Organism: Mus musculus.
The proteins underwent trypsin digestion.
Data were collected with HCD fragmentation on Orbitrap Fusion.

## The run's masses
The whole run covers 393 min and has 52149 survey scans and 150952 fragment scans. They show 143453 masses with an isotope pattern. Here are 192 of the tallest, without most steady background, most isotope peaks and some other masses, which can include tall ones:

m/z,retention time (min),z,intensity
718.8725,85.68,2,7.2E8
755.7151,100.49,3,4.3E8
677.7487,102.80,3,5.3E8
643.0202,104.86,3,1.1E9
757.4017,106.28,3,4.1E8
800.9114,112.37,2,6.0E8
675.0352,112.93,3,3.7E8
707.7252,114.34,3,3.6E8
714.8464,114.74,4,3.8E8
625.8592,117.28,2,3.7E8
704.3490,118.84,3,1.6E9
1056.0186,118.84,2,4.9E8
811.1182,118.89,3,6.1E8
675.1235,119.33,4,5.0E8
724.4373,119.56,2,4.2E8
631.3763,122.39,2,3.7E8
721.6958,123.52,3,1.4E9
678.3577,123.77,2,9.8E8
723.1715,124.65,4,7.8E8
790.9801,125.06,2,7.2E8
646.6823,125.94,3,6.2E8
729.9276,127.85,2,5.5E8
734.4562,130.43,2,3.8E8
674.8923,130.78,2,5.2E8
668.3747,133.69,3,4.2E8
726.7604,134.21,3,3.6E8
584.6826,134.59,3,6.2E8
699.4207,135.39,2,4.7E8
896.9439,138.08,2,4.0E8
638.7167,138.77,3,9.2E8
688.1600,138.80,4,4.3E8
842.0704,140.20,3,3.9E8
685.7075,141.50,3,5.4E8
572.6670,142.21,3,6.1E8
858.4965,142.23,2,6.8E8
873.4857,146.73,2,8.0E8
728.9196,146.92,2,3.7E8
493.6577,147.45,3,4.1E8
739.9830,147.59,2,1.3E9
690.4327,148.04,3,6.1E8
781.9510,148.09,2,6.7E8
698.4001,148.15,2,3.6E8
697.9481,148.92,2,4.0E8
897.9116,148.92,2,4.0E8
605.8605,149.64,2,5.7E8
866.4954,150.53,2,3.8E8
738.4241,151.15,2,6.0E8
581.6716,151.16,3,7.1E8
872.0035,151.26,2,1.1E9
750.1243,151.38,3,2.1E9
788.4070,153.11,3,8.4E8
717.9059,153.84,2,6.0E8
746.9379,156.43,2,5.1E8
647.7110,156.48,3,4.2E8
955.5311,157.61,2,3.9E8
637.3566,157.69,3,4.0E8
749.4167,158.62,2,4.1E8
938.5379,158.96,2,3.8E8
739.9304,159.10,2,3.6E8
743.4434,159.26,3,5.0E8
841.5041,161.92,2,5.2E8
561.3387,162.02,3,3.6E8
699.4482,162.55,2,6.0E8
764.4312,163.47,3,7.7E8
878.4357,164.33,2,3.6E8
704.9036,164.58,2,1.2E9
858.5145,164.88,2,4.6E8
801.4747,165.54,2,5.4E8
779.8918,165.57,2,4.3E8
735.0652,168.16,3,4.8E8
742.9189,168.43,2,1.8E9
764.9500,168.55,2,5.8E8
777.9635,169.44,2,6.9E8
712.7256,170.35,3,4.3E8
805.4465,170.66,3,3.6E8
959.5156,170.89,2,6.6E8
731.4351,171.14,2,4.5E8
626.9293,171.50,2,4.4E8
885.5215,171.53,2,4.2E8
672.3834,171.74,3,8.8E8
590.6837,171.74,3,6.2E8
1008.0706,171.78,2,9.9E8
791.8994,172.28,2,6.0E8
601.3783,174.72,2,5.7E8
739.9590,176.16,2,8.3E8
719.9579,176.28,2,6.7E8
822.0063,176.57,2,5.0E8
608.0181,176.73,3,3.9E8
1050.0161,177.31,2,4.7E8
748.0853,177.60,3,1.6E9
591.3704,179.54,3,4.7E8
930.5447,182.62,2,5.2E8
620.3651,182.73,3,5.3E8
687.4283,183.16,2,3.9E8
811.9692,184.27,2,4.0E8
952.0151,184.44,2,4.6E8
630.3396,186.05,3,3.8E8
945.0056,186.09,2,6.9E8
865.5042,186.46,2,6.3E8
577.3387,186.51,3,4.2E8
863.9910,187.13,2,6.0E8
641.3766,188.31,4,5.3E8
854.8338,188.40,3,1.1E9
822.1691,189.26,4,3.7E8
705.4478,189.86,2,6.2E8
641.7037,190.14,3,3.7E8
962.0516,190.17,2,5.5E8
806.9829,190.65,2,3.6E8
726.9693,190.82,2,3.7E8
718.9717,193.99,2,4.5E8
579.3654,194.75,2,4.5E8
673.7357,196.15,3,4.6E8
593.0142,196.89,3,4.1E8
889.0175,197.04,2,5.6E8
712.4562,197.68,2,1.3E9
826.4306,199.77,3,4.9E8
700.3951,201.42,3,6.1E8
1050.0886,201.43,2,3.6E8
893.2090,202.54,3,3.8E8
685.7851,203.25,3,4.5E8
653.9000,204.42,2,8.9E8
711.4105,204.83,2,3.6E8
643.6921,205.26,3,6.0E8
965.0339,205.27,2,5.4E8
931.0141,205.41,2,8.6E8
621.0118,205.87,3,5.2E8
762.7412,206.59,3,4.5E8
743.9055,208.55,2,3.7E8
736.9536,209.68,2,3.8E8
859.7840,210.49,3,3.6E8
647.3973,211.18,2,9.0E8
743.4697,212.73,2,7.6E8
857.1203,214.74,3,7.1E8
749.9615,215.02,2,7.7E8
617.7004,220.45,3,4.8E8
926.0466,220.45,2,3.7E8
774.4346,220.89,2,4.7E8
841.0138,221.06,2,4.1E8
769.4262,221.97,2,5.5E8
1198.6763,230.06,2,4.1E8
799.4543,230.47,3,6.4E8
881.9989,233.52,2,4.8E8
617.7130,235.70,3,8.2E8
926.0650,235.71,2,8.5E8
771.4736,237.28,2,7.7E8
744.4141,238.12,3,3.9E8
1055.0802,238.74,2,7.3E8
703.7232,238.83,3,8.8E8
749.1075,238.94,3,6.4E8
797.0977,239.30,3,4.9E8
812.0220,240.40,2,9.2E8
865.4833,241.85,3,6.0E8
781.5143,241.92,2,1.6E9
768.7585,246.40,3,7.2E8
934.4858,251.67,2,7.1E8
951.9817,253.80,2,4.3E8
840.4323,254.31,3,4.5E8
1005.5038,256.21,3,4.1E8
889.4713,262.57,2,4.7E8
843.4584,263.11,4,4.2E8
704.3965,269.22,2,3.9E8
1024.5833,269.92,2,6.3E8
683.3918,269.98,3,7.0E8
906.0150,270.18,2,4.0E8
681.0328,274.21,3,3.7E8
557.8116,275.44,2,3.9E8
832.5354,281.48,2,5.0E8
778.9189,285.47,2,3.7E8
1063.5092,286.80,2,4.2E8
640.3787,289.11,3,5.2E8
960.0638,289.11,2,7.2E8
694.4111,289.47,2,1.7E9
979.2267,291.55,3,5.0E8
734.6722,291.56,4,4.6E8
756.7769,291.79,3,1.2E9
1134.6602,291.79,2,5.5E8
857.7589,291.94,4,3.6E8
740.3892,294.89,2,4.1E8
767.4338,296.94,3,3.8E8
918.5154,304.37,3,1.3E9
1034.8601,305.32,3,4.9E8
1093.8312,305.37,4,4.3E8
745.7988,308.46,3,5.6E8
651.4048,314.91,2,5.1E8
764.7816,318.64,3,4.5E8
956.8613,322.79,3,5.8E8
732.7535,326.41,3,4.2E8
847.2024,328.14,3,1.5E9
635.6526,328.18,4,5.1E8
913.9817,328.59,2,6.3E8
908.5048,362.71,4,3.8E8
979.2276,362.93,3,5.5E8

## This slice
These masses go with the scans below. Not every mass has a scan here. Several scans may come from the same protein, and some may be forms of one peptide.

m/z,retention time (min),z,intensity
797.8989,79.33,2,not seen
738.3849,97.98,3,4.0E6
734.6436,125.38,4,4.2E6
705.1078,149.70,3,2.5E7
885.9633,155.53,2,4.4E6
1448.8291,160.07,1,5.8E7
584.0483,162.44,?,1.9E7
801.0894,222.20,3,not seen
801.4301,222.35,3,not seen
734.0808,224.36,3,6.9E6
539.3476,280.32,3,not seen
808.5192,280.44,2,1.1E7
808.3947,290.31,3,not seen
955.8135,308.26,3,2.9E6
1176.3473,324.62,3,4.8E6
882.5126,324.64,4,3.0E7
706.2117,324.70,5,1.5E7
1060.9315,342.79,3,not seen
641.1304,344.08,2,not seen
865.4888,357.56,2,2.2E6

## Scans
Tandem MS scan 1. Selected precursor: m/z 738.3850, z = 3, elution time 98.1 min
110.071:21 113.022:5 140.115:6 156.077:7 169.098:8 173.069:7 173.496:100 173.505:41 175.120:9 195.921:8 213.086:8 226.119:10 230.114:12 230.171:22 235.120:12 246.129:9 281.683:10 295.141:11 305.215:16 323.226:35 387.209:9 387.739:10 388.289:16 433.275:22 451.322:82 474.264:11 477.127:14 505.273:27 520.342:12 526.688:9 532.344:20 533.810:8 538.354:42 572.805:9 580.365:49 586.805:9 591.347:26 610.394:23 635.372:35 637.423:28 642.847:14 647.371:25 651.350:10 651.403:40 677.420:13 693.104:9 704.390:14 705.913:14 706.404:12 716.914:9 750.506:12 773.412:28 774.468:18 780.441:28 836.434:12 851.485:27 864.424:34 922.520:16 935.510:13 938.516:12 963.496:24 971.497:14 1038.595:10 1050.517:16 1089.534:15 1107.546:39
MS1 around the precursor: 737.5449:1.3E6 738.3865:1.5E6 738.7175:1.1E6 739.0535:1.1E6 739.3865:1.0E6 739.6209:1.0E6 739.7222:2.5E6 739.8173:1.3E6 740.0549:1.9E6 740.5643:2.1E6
Fragment annotation: 451.322 y1 +K(tmtpro); 580.365 y2 +E; 651.403 y3 +A; 780.441 y4 +E; 851.485 y5 +A; 938.516 y6 +S; 433.275 b2 +(tmtpro)-GA; 532.344 b3 +V; 647.371 b4 +D; 704.390 b5 +G; 864.424 b6 +C(cam); 963.496 b7 +V; 1050.517 b8 +S; 1107.546 b9 +G; 281.683 y2-H2O++; 1089.534 b9-H2O; 836.434 a6; 226.119 internal GPA; 230.114 internal ASA; 305.215 intact tag
Peptide call: (tmtpro)-GAVDGC(cam)VSGPASAEAEK(tmtpro) (99%)
Protein: Synergin gamma (Synrg, Q5SV85)

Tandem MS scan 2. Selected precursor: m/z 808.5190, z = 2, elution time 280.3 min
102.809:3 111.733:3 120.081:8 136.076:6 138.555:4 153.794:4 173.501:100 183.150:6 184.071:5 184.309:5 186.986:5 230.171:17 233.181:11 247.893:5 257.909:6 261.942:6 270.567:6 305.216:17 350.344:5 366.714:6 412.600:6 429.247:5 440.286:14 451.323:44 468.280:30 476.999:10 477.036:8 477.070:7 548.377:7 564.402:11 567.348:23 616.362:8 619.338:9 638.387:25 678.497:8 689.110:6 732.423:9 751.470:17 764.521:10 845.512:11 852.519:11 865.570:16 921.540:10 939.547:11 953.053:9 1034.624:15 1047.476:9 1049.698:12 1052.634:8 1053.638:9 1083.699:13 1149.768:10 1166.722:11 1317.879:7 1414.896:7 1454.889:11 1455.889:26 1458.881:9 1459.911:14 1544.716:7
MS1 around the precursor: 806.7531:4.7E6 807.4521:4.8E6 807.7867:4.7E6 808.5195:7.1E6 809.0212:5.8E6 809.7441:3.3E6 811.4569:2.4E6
Fragment annotation: 451.323 y1 +K(tmtpro); 564.402 y2 +L; 764.521 y4 +SL; 865.570 y5 +T; 1049.698 y7 +AL; 468.280 b1 +(tmtpro)-Y; 567.348 b2 +V; 638.387 b3 +A; 751.470 b4 +L; 852.519 b5 +T; 939.547 b6 +S; 1052.634 b7 +L; 921.540 b6-H2O; 1034.624 b7-H2O; 440.286 a1; 136.076 immonium Y; 305.216 intact tag; 1053.638 b7 13C
Peptide call: (tmtpro)-YVALTSLLK(tmtpro) (99%)
Protein: AP-1 complex subunit gamma-1 (Ap1g1, P22892)

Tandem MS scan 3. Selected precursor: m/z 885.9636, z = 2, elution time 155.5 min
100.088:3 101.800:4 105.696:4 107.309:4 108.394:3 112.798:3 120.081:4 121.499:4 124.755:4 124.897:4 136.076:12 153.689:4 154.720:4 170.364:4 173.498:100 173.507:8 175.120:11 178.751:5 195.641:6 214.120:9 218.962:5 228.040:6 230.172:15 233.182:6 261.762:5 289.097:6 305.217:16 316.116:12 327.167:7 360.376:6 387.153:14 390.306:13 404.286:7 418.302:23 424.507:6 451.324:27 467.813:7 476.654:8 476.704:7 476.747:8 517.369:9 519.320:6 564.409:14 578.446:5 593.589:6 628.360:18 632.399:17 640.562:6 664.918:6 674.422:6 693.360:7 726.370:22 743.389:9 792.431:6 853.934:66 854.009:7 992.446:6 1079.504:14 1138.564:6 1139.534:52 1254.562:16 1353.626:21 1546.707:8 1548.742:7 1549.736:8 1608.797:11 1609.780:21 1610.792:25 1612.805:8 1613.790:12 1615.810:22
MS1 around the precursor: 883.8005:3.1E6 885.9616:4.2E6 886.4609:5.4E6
Fragment annotation: 175.120 y1 +R; 1139.534 y10; 1254.562 y11 +D; 1353.626 y12 +V; 418.302 b1 +(tmtpro)-I; 517.369 b2 +V; 632.399 b3 +D; 390.306 a1; 120.081 immonium F; 305.217 intact tag
Peptide call: (tmtpro)-IVDFGSSC(cam)QLGQR (90%)
Protein: Dual specificity tyrosine-phosphorylation-regulated kinase 1A (Dyrk1a, Q61214) (or a close relative)

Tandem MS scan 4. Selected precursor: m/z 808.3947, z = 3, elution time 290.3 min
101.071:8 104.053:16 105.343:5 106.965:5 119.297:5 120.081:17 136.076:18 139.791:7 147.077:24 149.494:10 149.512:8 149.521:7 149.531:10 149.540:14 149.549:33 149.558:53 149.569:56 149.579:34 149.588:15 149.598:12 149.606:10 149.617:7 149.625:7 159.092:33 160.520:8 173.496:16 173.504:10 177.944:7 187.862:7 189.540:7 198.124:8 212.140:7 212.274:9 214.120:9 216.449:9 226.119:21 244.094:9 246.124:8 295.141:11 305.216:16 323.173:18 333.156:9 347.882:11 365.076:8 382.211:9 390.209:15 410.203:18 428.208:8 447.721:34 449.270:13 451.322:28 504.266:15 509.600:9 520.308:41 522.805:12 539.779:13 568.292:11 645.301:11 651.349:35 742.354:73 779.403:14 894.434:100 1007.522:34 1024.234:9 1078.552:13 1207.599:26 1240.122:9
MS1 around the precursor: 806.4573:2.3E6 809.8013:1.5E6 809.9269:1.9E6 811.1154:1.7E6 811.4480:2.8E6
Fragment annotation: 147.077 y1 +Q; 333.156 y2 +W; 645.301 y5 +PQS; 742.354 y6 +P; 449.270 b2 +(tmtpro)-GS; 520.308 b3 +A; 651.349 b4 +M; 779.403 b5 +Q; 894.434 b6 +D; 1007.522 b7 +L; 1078.552 b8 +A; 1207.599 b9 +E; 323.173 internal PPQ; 410.203 internal PPQS; 101.071 immonium Q; 104.053 immonium M; 120.081 immonium F; 159.092 immonium W; 305.216 intact tag
Peptide call: (tmtpro)-GSAMQDLAEVNNFPPQSWQ (99%)
Protein: AP-1 complex subunit gamma-1 (Ap1g1, P22892)

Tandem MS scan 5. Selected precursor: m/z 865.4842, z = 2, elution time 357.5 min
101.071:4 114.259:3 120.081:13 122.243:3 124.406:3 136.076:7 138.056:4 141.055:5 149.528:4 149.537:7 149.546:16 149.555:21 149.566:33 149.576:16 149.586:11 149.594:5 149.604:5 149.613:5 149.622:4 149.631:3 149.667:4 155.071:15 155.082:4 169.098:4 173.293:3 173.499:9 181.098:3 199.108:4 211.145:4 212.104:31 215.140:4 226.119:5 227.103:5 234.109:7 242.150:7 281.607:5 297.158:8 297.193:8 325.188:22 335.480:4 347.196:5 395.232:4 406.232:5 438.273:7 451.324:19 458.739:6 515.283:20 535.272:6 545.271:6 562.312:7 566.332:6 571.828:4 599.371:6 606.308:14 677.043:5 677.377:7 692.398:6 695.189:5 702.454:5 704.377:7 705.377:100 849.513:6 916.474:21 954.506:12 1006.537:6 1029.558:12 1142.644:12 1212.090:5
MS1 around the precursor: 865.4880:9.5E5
Fragment annotation: 234.109 y2 +TN; 347.196 y3 +I; 535.272 b2 +(tmtpro)-DD; 606.308 b3 +A; 705.377 b4 +V; 916.474 b6 +PN; 1029.558 b7 +L; 1142.644 b8 +I; 325.188 internal PNL; 438.273 internal PNLI; 566.332 internal PNLIQ; 101.071 immonium Q
Peptide call: (tmtpro)-DDAVPNLIQLITN (99%)
Protein: AP-1 complex subunit gamma-1 (Ap1g1, P22892)

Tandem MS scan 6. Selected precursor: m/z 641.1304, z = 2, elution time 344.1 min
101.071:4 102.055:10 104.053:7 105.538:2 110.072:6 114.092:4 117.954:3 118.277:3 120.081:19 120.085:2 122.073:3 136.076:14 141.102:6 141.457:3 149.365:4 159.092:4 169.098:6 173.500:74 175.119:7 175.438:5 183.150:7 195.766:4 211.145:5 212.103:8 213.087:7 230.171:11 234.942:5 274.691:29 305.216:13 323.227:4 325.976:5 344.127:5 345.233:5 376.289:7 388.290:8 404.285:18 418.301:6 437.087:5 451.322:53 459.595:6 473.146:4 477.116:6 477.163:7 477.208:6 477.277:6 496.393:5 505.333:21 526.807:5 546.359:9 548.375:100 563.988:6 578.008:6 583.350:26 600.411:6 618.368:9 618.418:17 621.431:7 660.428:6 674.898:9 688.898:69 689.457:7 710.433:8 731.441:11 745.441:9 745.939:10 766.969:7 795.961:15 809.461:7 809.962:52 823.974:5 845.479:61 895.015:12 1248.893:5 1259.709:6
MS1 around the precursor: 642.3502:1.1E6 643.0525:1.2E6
Fragment annotation: nothing assigned
Peptide call: no confident match

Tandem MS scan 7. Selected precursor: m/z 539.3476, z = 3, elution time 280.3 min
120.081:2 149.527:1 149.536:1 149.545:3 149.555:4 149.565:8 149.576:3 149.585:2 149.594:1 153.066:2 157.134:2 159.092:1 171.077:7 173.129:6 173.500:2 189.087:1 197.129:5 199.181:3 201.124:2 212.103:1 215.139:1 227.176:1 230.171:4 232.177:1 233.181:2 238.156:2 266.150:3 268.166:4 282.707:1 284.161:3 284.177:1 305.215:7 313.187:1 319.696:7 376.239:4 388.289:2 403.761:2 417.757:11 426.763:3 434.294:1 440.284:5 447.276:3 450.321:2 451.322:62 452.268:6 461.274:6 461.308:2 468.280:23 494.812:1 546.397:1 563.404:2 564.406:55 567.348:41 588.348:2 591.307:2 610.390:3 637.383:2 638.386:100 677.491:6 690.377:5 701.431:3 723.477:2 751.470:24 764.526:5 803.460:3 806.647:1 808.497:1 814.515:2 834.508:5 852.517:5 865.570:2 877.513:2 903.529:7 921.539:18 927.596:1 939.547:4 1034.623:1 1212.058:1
The same neutral mass as scan 2, at another charge and at about the same time. The peaks in common include scan 2's b3, b4, b5, b6, y1, y2, y4 and y5.
Fragment annotation: 451.322 y1 +K(tmtpro); 564.406 y2 +L; 282.707 y2++; 677.491 y3 +L; 764.526 y4 +S; 865.570 y5 +T; 468.280 b1 +(tmtpro)-Y; 567.348 b2 +V; 638.386 b3 +A; 751.470 b4 +L; 852.517 b5 +T; 939.547 b6 +S; 434.294 y1-NH3; 546.397 y2-H2O; 834.508 b5-H2O; 921.539 b6-H2O; 1034.623 b7-H2O; 440.284 a1; 610.390 a3; 723.477 a4; 171.077 internal TS-H2O; 173.129 internal SL-CO; 189.087 internal TS; 197.129 internal LT-H2O; 199.181 internal LL-CO; 201.124 internal SL; 215.139 internal LT; 227.176 internal LL; 305.215 intact tag
Peptide call: (tmtpro)-YVALTSLLK(tmtpro) (99%)
Protein: AP-1 complex subunit gamma-1 (Ap1g1, P22892)

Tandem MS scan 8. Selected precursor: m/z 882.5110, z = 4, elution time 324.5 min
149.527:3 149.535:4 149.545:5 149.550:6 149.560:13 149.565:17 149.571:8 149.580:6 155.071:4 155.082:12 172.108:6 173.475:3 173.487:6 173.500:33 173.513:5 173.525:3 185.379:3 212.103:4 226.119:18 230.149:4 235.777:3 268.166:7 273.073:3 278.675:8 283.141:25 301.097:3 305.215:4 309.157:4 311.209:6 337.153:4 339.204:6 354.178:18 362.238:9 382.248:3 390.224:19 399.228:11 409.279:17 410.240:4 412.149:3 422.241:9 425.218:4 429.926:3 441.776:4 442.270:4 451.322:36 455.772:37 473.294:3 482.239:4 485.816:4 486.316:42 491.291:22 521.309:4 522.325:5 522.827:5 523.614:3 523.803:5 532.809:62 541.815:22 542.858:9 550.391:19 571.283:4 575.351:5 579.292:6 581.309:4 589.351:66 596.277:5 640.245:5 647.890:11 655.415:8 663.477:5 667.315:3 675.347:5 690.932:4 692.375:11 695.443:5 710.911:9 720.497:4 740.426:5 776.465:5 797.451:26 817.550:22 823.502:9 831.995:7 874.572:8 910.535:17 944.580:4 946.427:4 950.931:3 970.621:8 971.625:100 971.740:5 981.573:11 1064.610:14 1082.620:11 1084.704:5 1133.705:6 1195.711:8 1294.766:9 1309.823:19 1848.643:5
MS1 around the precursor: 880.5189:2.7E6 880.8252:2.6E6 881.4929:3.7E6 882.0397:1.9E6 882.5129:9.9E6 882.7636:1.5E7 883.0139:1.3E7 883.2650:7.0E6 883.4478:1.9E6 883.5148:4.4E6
Fragment annotation: 451.322 y1 +K(tmtpro); 550.391 y2 +V; 663.477 y3 +L; 720.497 y4 +G; 817.550 y5 +P; 409.279 y5++; 874.572 y6 +G; 971.625 y7 +P; 486.316 y7++; 1084.704 y8 +L; 542.858 y8++; 1309.823 y11 +PGA; 655.415 y11++; 690.932 y12++ +A; 831.995 y15++ +PGQ; 362.238 b1 +(tmtpro)-G; 740.426 b5; 797.451 b6 +G; 910.535 b7 +I; 981.573 b8 +A; 1082.620 b9 +T; 1195.711 b10 +L; 1294.766 b11 +V; 1064.610 b9-H2O; 212.103 internal GPG; 226.119 internal GAP; 268.166 internal LPG; 283.141 internal PGQ; 309.157 internal PGPG; 339.204 internal PGAL; 354.178 internal APGQ; 422.241 internal PGPGL; 521.309 internal PGPGLV; 305.215 intact tag
Peptide call: (tmtpro)-GPPPSGIATLVSGIAGGGAPGQAPGALPGPGLVK(tmtpro) (99%)
Protein: Dynactin subunit 1 (Dctn1, E9Q586)

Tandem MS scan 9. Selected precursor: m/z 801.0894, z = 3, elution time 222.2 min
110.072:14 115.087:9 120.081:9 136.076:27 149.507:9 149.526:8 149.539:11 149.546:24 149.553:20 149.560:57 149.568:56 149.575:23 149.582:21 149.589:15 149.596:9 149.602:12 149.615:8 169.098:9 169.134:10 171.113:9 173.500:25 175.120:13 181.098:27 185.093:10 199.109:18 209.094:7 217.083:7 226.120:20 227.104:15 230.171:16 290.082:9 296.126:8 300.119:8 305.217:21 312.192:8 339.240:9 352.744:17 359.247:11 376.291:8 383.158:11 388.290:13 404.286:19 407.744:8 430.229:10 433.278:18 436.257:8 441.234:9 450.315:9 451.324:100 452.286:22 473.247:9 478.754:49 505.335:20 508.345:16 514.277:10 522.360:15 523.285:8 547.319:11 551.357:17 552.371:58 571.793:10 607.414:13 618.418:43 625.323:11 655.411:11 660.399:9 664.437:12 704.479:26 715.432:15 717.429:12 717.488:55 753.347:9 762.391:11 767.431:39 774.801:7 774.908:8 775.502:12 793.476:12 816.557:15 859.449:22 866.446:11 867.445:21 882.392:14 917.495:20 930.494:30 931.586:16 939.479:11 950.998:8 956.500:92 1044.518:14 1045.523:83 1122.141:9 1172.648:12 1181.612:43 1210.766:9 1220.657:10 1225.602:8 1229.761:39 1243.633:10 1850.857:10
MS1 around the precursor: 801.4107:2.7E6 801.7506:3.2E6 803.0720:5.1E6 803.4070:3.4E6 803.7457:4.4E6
Fragment annotation: 175.120 y1 +R; 514.277 y5; 762.391 y7 +TF; 859.449 y8 +P; 430.229 y8++; 956.500 y9 +P; 478.754 y9++; 1181.612 y11 +PQ; 404.286 b1 +(tmtpro)-V; 505.335 b2 +T; 618.418 b3 +L; 717.488 b4 +V; 816.557 b5 +V; 931.586 b6 +D; 1220.657 b8 +C(cam)E; 939.479 y9-NH3; 376.291 a1; 120.081 immonium F; 305.217 intact tag
Peptide call: (tmtpro)-VTLVVDC(cam)EPQPPTFGQGPR (99%)
Protein: Collagen type V alpha 3 chain (Col5a3, Q9JLI2)
Likely also present: (tmtpro)-DMSDELNC(cam)EEPVPELSSSTPAVGK(tmtpro) (4+, m/z 800.65): 451.324 y1; 508.345 y2; 607.414 y3; 753.347 b4; 775.502 y5; 882.392 b5

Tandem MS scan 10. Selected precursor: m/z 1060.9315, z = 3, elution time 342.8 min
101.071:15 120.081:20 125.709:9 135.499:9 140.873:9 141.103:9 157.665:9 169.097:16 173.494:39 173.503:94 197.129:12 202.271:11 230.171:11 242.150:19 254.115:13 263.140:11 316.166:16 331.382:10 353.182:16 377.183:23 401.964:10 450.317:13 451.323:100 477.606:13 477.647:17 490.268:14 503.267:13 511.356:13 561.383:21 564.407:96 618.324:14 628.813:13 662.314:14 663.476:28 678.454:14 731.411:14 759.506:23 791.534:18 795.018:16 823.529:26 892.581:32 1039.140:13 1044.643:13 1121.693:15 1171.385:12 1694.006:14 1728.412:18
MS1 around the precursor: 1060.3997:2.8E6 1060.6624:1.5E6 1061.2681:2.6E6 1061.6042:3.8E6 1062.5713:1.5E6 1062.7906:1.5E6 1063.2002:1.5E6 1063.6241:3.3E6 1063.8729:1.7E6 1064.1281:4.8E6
Fragment annotation: 451.323 y1 +K(tmtpro); 564.407 y2 +I; 663.476 y3 +V; 791.534 y4 +Q; 892.581 y5 +T; 377.183 b3 +TFQ; 490.268 b4 +L; 618.324 b5 +Q; 731.411 b6 +L; 316.166 internal PAF; 101.071 immonium Q; 120.081 immonium F
Peptide call: TFQLQLLSPSSSVVPAFNTGTITQVIK(tmtpro) (90%)
Protein: AP-1 complex subunit gamma-1 (Ap1g1, P22892)

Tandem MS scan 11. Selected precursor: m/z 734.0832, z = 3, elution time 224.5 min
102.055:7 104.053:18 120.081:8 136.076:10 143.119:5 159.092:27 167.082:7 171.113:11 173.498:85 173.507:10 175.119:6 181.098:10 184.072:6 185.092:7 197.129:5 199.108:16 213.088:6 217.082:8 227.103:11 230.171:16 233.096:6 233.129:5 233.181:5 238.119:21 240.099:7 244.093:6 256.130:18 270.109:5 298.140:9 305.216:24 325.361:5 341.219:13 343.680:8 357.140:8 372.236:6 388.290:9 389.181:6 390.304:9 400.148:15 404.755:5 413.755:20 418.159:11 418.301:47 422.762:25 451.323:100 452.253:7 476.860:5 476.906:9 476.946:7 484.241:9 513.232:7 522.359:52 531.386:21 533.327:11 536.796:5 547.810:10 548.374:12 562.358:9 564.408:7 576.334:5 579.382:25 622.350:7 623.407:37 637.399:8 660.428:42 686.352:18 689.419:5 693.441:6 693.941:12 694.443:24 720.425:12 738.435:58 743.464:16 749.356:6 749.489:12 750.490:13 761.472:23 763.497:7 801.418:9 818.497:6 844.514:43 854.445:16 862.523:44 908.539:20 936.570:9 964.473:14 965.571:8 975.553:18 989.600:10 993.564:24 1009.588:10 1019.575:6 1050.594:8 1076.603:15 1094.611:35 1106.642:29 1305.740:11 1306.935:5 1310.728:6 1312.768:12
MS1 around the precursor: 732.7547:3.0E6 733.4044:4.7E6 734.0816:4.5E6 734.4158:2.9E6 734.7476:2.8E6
Fragment annotation: 451.323 y1 +K(tmtpro); 522.359 y2 +A; 623.407 y3 +T; 738.435 y4 +D; 908.539 y6 +GI; 1009.588 y7 +T; 1106.642 y8 +P; 418.301 b1 +(tmtpro)-I; 531.386 b2 +L; 660.428 b3 +E; 761.472 b4 +T; 862.523 b5 +T; 993.564 b6 +M; 1094.611 b7 +T; 720.425 y4-H2O; 743.464 b4-H2O; 844.514 b5-H2O; 975.553 b6-H2O; 1076.603 b7-H2O; 390.304 a1; 965.571 a6; 143.119 internal GI-CO; 171.113 internal GI; 181.098 internal TP-H2O; 199.108 internal TP; 217.082 internal DT; 233.096 internal TM; 238.119 internal PTG-H2O; 256.130 internal PTG; 484.241 internal PTGID; 102.055 immonium E; 104.053 immonium M; 305.216 intact tag
Peptide call: (tmtpro)-ILETTMTPTGIDTAK(tmtpro) (99%)
Protein: Synergin gamma (Synrg, Q5SV85)
Likely also present: (tmtpro)-M(ox)YAPAWVAPEALQK(tmtpro) (3+, m/z 733.74): 579.382 y2; 686.352 b3; 763.497 y4; 854.445 b5; 989.600 y6

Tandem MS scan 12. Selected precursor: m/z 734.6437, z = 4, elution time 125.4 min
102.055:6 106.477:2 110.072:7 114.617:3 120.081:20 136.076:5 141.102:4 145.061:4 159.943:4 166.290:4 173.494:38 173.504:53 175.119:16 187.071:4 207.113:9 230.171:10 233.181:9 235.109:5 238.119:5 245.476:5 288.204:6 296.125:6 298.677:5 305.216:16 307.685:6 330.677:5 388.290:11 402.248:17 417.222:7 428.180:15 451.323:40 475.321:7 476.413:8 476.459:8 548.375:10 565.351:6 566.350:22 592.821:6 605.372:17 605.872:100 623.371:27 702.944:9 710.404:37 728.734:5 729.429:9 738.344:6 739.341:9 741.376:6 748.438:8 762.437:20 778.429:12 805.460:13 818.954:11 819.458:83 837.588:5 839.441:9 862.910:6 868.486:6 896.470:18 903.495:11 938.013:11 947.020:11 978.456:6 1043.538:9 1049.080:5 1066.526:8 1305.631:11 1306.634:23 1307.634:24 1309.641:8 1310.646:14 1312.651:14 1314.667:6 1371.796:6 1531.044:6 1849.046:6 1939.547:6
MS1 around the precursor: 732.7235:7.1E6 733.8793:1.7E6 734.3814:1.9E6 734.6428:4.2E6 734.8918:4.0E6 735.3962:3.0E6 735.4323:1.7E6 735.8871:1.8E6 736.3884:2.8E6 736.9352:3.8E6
Fragment annotation: 451.323 y1 +K(tmtpro); 566.350 y2 +D; 623.371 y3 +G; 710.404 y4 +S; 839.441 y5 +E; 896.470 y6 +G; 1043.538 y7 +F; 475.321 b2 +(tmtpro)-GI; 778.429 b5 +STD; 605.872 b6++ +K(tmtpro); 762.437 b9++ +PSE; 819.458 b10++ +N; 903.495 b12++ +PA; 947.020 b13++ +S; 938.013 b13-H2O++; 145.061 internal SG; 187.071 internal GE; 207.113 internal SF-CO; 235.109 internal SF; 428.180 internal PSEN; 102.055 immonium E; 120.081 immonium F; 305.216 intact tag
Peptide call: (tmtpro)-GISTDK(tmtpro)PSENPASFGESGDK(tmtpro) (99%)
Protein: Synergin gamma (Synrg, Q5SV85)

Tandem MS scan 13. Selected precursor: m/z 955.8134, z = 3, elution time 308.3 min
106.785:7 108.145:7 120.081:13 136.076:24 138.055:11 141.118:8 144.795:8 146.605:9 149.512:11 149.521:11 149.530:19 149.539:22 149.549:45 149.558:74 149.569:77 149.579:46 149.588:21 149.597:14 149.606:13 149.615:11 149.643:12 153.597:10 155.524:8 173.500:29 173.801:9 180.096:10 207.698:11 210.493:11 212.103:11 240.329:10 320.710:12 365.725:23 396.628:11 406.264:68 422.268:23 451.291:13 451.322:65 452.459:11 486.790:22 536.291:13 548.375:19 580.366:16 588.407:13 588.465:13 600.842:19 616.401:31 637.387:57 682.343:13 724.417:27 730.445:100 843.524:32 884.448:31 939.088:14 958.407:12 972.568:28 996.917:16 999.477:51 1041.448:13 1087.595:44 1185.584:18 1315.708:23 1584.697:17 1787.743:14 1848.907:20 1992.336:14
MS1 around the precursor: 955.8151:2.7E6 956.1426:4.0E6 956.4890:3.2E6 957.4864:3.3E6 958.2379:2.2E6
Fragment annotation: 451.322 y1 +K(tmtpro); 580.366 y2 +E; 637.387 y3 +G; 724.417 y4 +S; 884.448 y5 +C(cam); 999.477 y6 +D; 1185.584 y8 +SV; 406.264 b1 +(tmtpro)-T; 616.401 b3 +PL; 730.445 b4 +N; 843.524 b5 +L; 972.568 b6 +E; 1087.595 b7 +D; 1315.708 b9 +LD; 588.407 a3; 682.343 internal PLNLED; 120.081 immonium F
Peptide call: (tmtpro)-TPLNLEDLDMFSSVDC(cam)SGEK(tmtpro) (99%)
Protein: Synergin gamma (Synrg, Q5SV85)

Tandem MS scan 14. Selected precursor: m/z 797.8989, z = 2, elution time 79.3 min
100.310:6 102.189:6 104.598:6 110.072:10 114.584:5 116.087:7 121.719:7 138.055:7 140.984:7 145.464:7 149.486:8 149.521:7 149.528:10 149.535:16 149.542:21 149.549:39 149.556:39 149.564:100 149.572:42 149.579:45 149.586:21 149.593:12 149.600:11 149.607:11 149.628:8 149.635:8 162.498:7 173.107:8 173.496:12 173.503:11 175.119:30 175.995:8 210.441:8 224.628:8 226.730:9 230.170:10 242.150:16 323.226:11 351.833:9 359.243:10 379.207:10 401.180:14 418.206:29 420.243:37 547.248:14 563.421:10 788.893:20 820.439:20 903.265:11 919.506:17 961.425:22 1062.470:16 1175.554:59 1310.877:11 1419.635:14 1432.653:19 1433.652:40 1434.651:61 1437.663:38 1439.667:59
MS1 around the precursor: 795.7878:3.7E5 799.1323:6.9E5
Fragment annotation: 175.119 y1 +R; 418.206 y3 +NE; 547.248 y4 +E; 961.425 y8; 1062.470 y9 +T; 1175.554 y10 +L; 420.243 b1 +(tmtpro)-D; 820.439 b5; 919.506 b6 +V; 401.180 y3-NH3; 788.893 p-H2O++
Peptide call: (tmtpro)-DLTGEVEENER (99%)
Protein: Synergin gamma (Synrg, Q5SV85)

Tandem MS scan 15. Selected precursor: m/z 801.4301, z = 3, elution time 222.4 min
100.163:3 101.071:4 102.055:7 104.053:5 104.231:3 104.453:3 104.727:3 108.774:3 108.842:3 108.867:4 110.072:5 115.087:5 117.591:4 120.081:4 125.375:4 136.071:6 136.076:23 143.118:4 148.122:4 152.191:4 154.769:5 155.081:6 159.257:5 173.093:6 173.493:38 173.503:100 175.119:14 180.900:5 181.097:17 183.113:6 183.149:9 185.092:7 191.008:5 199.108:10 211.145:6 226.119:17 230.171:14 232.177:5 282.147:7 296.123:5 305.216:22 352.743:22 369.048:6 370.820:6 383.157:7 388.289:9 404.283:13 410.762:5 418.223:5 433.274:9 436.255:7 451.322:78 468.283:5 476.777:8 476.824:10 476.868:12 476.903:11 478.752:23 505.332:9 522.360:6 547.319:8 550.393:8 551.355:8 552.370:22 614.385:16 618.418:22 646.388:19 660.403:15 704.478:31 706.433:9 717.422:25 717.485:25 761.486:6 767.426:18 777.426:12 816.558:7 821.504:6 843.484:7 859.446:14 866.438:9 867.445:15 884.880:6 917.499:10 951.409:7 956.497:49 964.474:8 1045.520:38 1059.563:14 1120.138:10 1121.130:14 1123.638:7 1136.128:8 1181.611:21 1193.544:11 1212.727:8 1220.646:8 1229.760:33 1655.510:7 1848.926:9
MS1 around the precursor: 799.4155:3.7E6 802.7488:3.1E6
Fragment annotation: 175.119 y1 +R; 859.446 y8; 956.497 y9 +P; 478.752 y9++; 1181.611 y11 +PQ; 404.283 b1 +(tmtpro)-V; 505.332 b2 +T; 618.418 b3 +L; 717.485 b4 +V; 816.558 b5 +V; 1220.646 b8 +DC(cam)E; 101.071 immonium Q; 102.055 immonium E; 120.081 immonium F; 305.216 intact tag
Peptide call: (tmtpro)-VTLVVDC(cam)EPQPPTFGQGPR with an M+1 precursor (90%)
Protein: Collagen type V alpha 3 chain (Col5a3, Q9JLI2)

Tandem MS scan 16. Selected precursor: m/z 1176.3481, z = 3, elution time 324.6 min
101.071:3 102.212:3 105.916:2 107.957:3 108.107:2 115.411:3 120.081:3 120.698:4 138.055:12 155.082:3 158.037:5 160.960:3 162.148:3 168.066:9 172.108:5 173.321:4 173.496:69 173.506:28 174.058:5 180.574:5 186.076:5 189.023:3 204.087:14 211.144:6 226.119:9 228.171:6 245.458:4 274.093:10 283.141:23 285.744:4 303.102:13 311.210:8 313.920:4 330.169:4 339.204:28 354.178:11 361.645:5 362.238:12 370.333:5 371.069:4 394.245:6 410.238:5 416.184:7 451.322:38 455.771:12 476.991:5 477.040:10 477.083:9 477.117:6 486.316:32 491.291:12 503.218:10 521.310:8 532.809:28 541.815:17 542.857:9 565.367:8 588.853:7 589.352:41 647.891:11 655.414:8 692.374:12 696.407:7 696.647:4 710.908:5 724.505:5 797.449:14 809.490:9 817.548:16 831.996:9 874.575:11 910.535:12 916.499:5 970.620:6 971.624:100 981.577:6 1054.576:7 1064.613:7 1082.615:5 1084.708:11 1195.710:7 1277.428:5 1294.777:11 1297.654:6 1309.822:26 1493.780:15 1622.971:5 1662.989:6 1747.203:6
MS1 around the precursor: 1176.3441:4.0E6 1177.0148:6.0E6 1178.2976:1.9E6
The same neutral mass as scan 8, at another charge and at about the same time. The peaks in common include scan 8's y6, y7, y7++, y8, y8++, y11, y11++ and y15++.
Fragment annotation: 451.322 y1 +K(tmtpro); 817.548 y5; 874.575 y6 +G; 971.624 y7 +P; 486.316 y7++; 1084.708 y8 +L; 542.857 y8++; 1309.822 y11 +PGA; 655.414 y11++; 1662.989 y15; 831.996 y15++; 362.238 b1 +(tmtpro)-G; 797.449 b6; 910.535 b7 +I; 981.577 b8 +A; 1082.615 b9 +T; 1195.710 b10 +L; 1294.777 b11 +V; 1622.971 b15; 1064.613 b9-H2O; 226.119 internal GAP; 283.141 internal PGQ; 339.204 internal PGAL; 354.178 internal APGQ; 521.310 internal PGPGLV; 101.071 immonium Q
Peptide call: (tmtpro)-GPPPSGIATLVSGIAGGGAPGQAPGALPGPGLVK(tmtpro) (90%)
Protein: Dynactin subunit 1 (Dctn1, E9Q586)

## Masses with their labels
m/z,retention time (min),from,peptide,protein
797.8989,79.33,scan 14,(tmtpro)-DLTGEVEENER,Synrg
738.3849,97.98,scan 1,(tmtpro)-GAVDGC(cam)VSGPASAEAEK(tmtpro),Synrg
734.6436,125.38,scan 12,(tmtpro)-GISTDK(tmtpro)PSENPASFGESGDK(tmtpro),Synrg
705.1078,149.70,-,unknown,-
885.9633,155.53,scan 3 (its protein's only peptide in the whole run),(tmtpro)-IVDFGSSC(cam)QLGQR,Dyrk1a (or a close relative) (rests on one peptide)
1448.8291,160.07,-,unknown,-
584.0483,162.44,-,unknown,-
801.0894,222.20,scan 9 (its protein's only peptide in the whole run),(tmtpro)-VTLVVDC(cam)EPQPPTFGQGPR,Col5a3 (rests on one peptide)
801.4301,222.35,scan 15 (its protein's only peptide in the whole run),(tmtpro)-VTLVVDC(cam)EPQPPTFGQGPR with an M+1 precursor,Col5a3 (rests on one peptide)
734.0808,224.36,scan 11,(tmtpro)-ILETTMTPTGIDTAK(tmtpro),Synrg
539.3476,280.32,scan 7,(tmtpro)-YVALTSLLK(tmtpro),Ap1g1
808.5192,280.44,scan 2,(tmtpro)-YVALTSLLK(tmtpro),Ap1g1
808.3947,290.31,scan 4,(tmtpro)-GSAMQDLAEVNNFPPQSWQ,Ap1g1
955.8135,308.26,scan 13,(tmtpro)-TPLNLEDLDMFSSVDC(cam)SGEK(tmtpro),Synrg
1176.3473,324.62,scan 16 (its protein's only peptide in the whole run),(tmtpro)-GPPPSGIATLVSGIAGGGAPGQAPGALPGPGLVK(tmtpro),Dctn1 (rests on one peptide)
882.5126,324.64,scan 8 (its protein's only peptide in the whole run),(tmtpro)-GPPPSGIATLVSGIAGGGAPGQAPGALPGPGLVK(tmtpro),Dctn1 (rests on one peptide)
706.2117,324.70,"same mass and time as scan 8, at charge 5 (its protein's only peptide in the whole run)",(tmtpro)-GPPPSGIATLVSGIAGGGAPGQAPGALPGPGLVK(tmtpro),Dctn1 (rests on one peptide)
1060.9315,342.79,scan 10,TFQLQLLSPSSSVVPAFNTGTITQVIK(tmtpro),Ap1g1
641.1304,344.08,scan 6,unknown,-
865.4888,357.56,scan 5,(tmtpro)-DDAVPNLIQLITN,Ap1g1

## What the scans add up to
- Scans 1, 11, 12, 13 and 14: 5 peptides of Synergin gamma (Synrg, Q5SV85). These scans cover residues 245-261, 304-318, 515-534, 604-623 and 1108-1118 of its 1306 residues.
- Scans 2, 4, 5, 7 and 10: 4 peptides of AP-1 complex subunit gamma-1 (Ap1g1, P22892). These scans cover residues 326-334, 435-447, 757-783 and 804-822 of its 822 residues.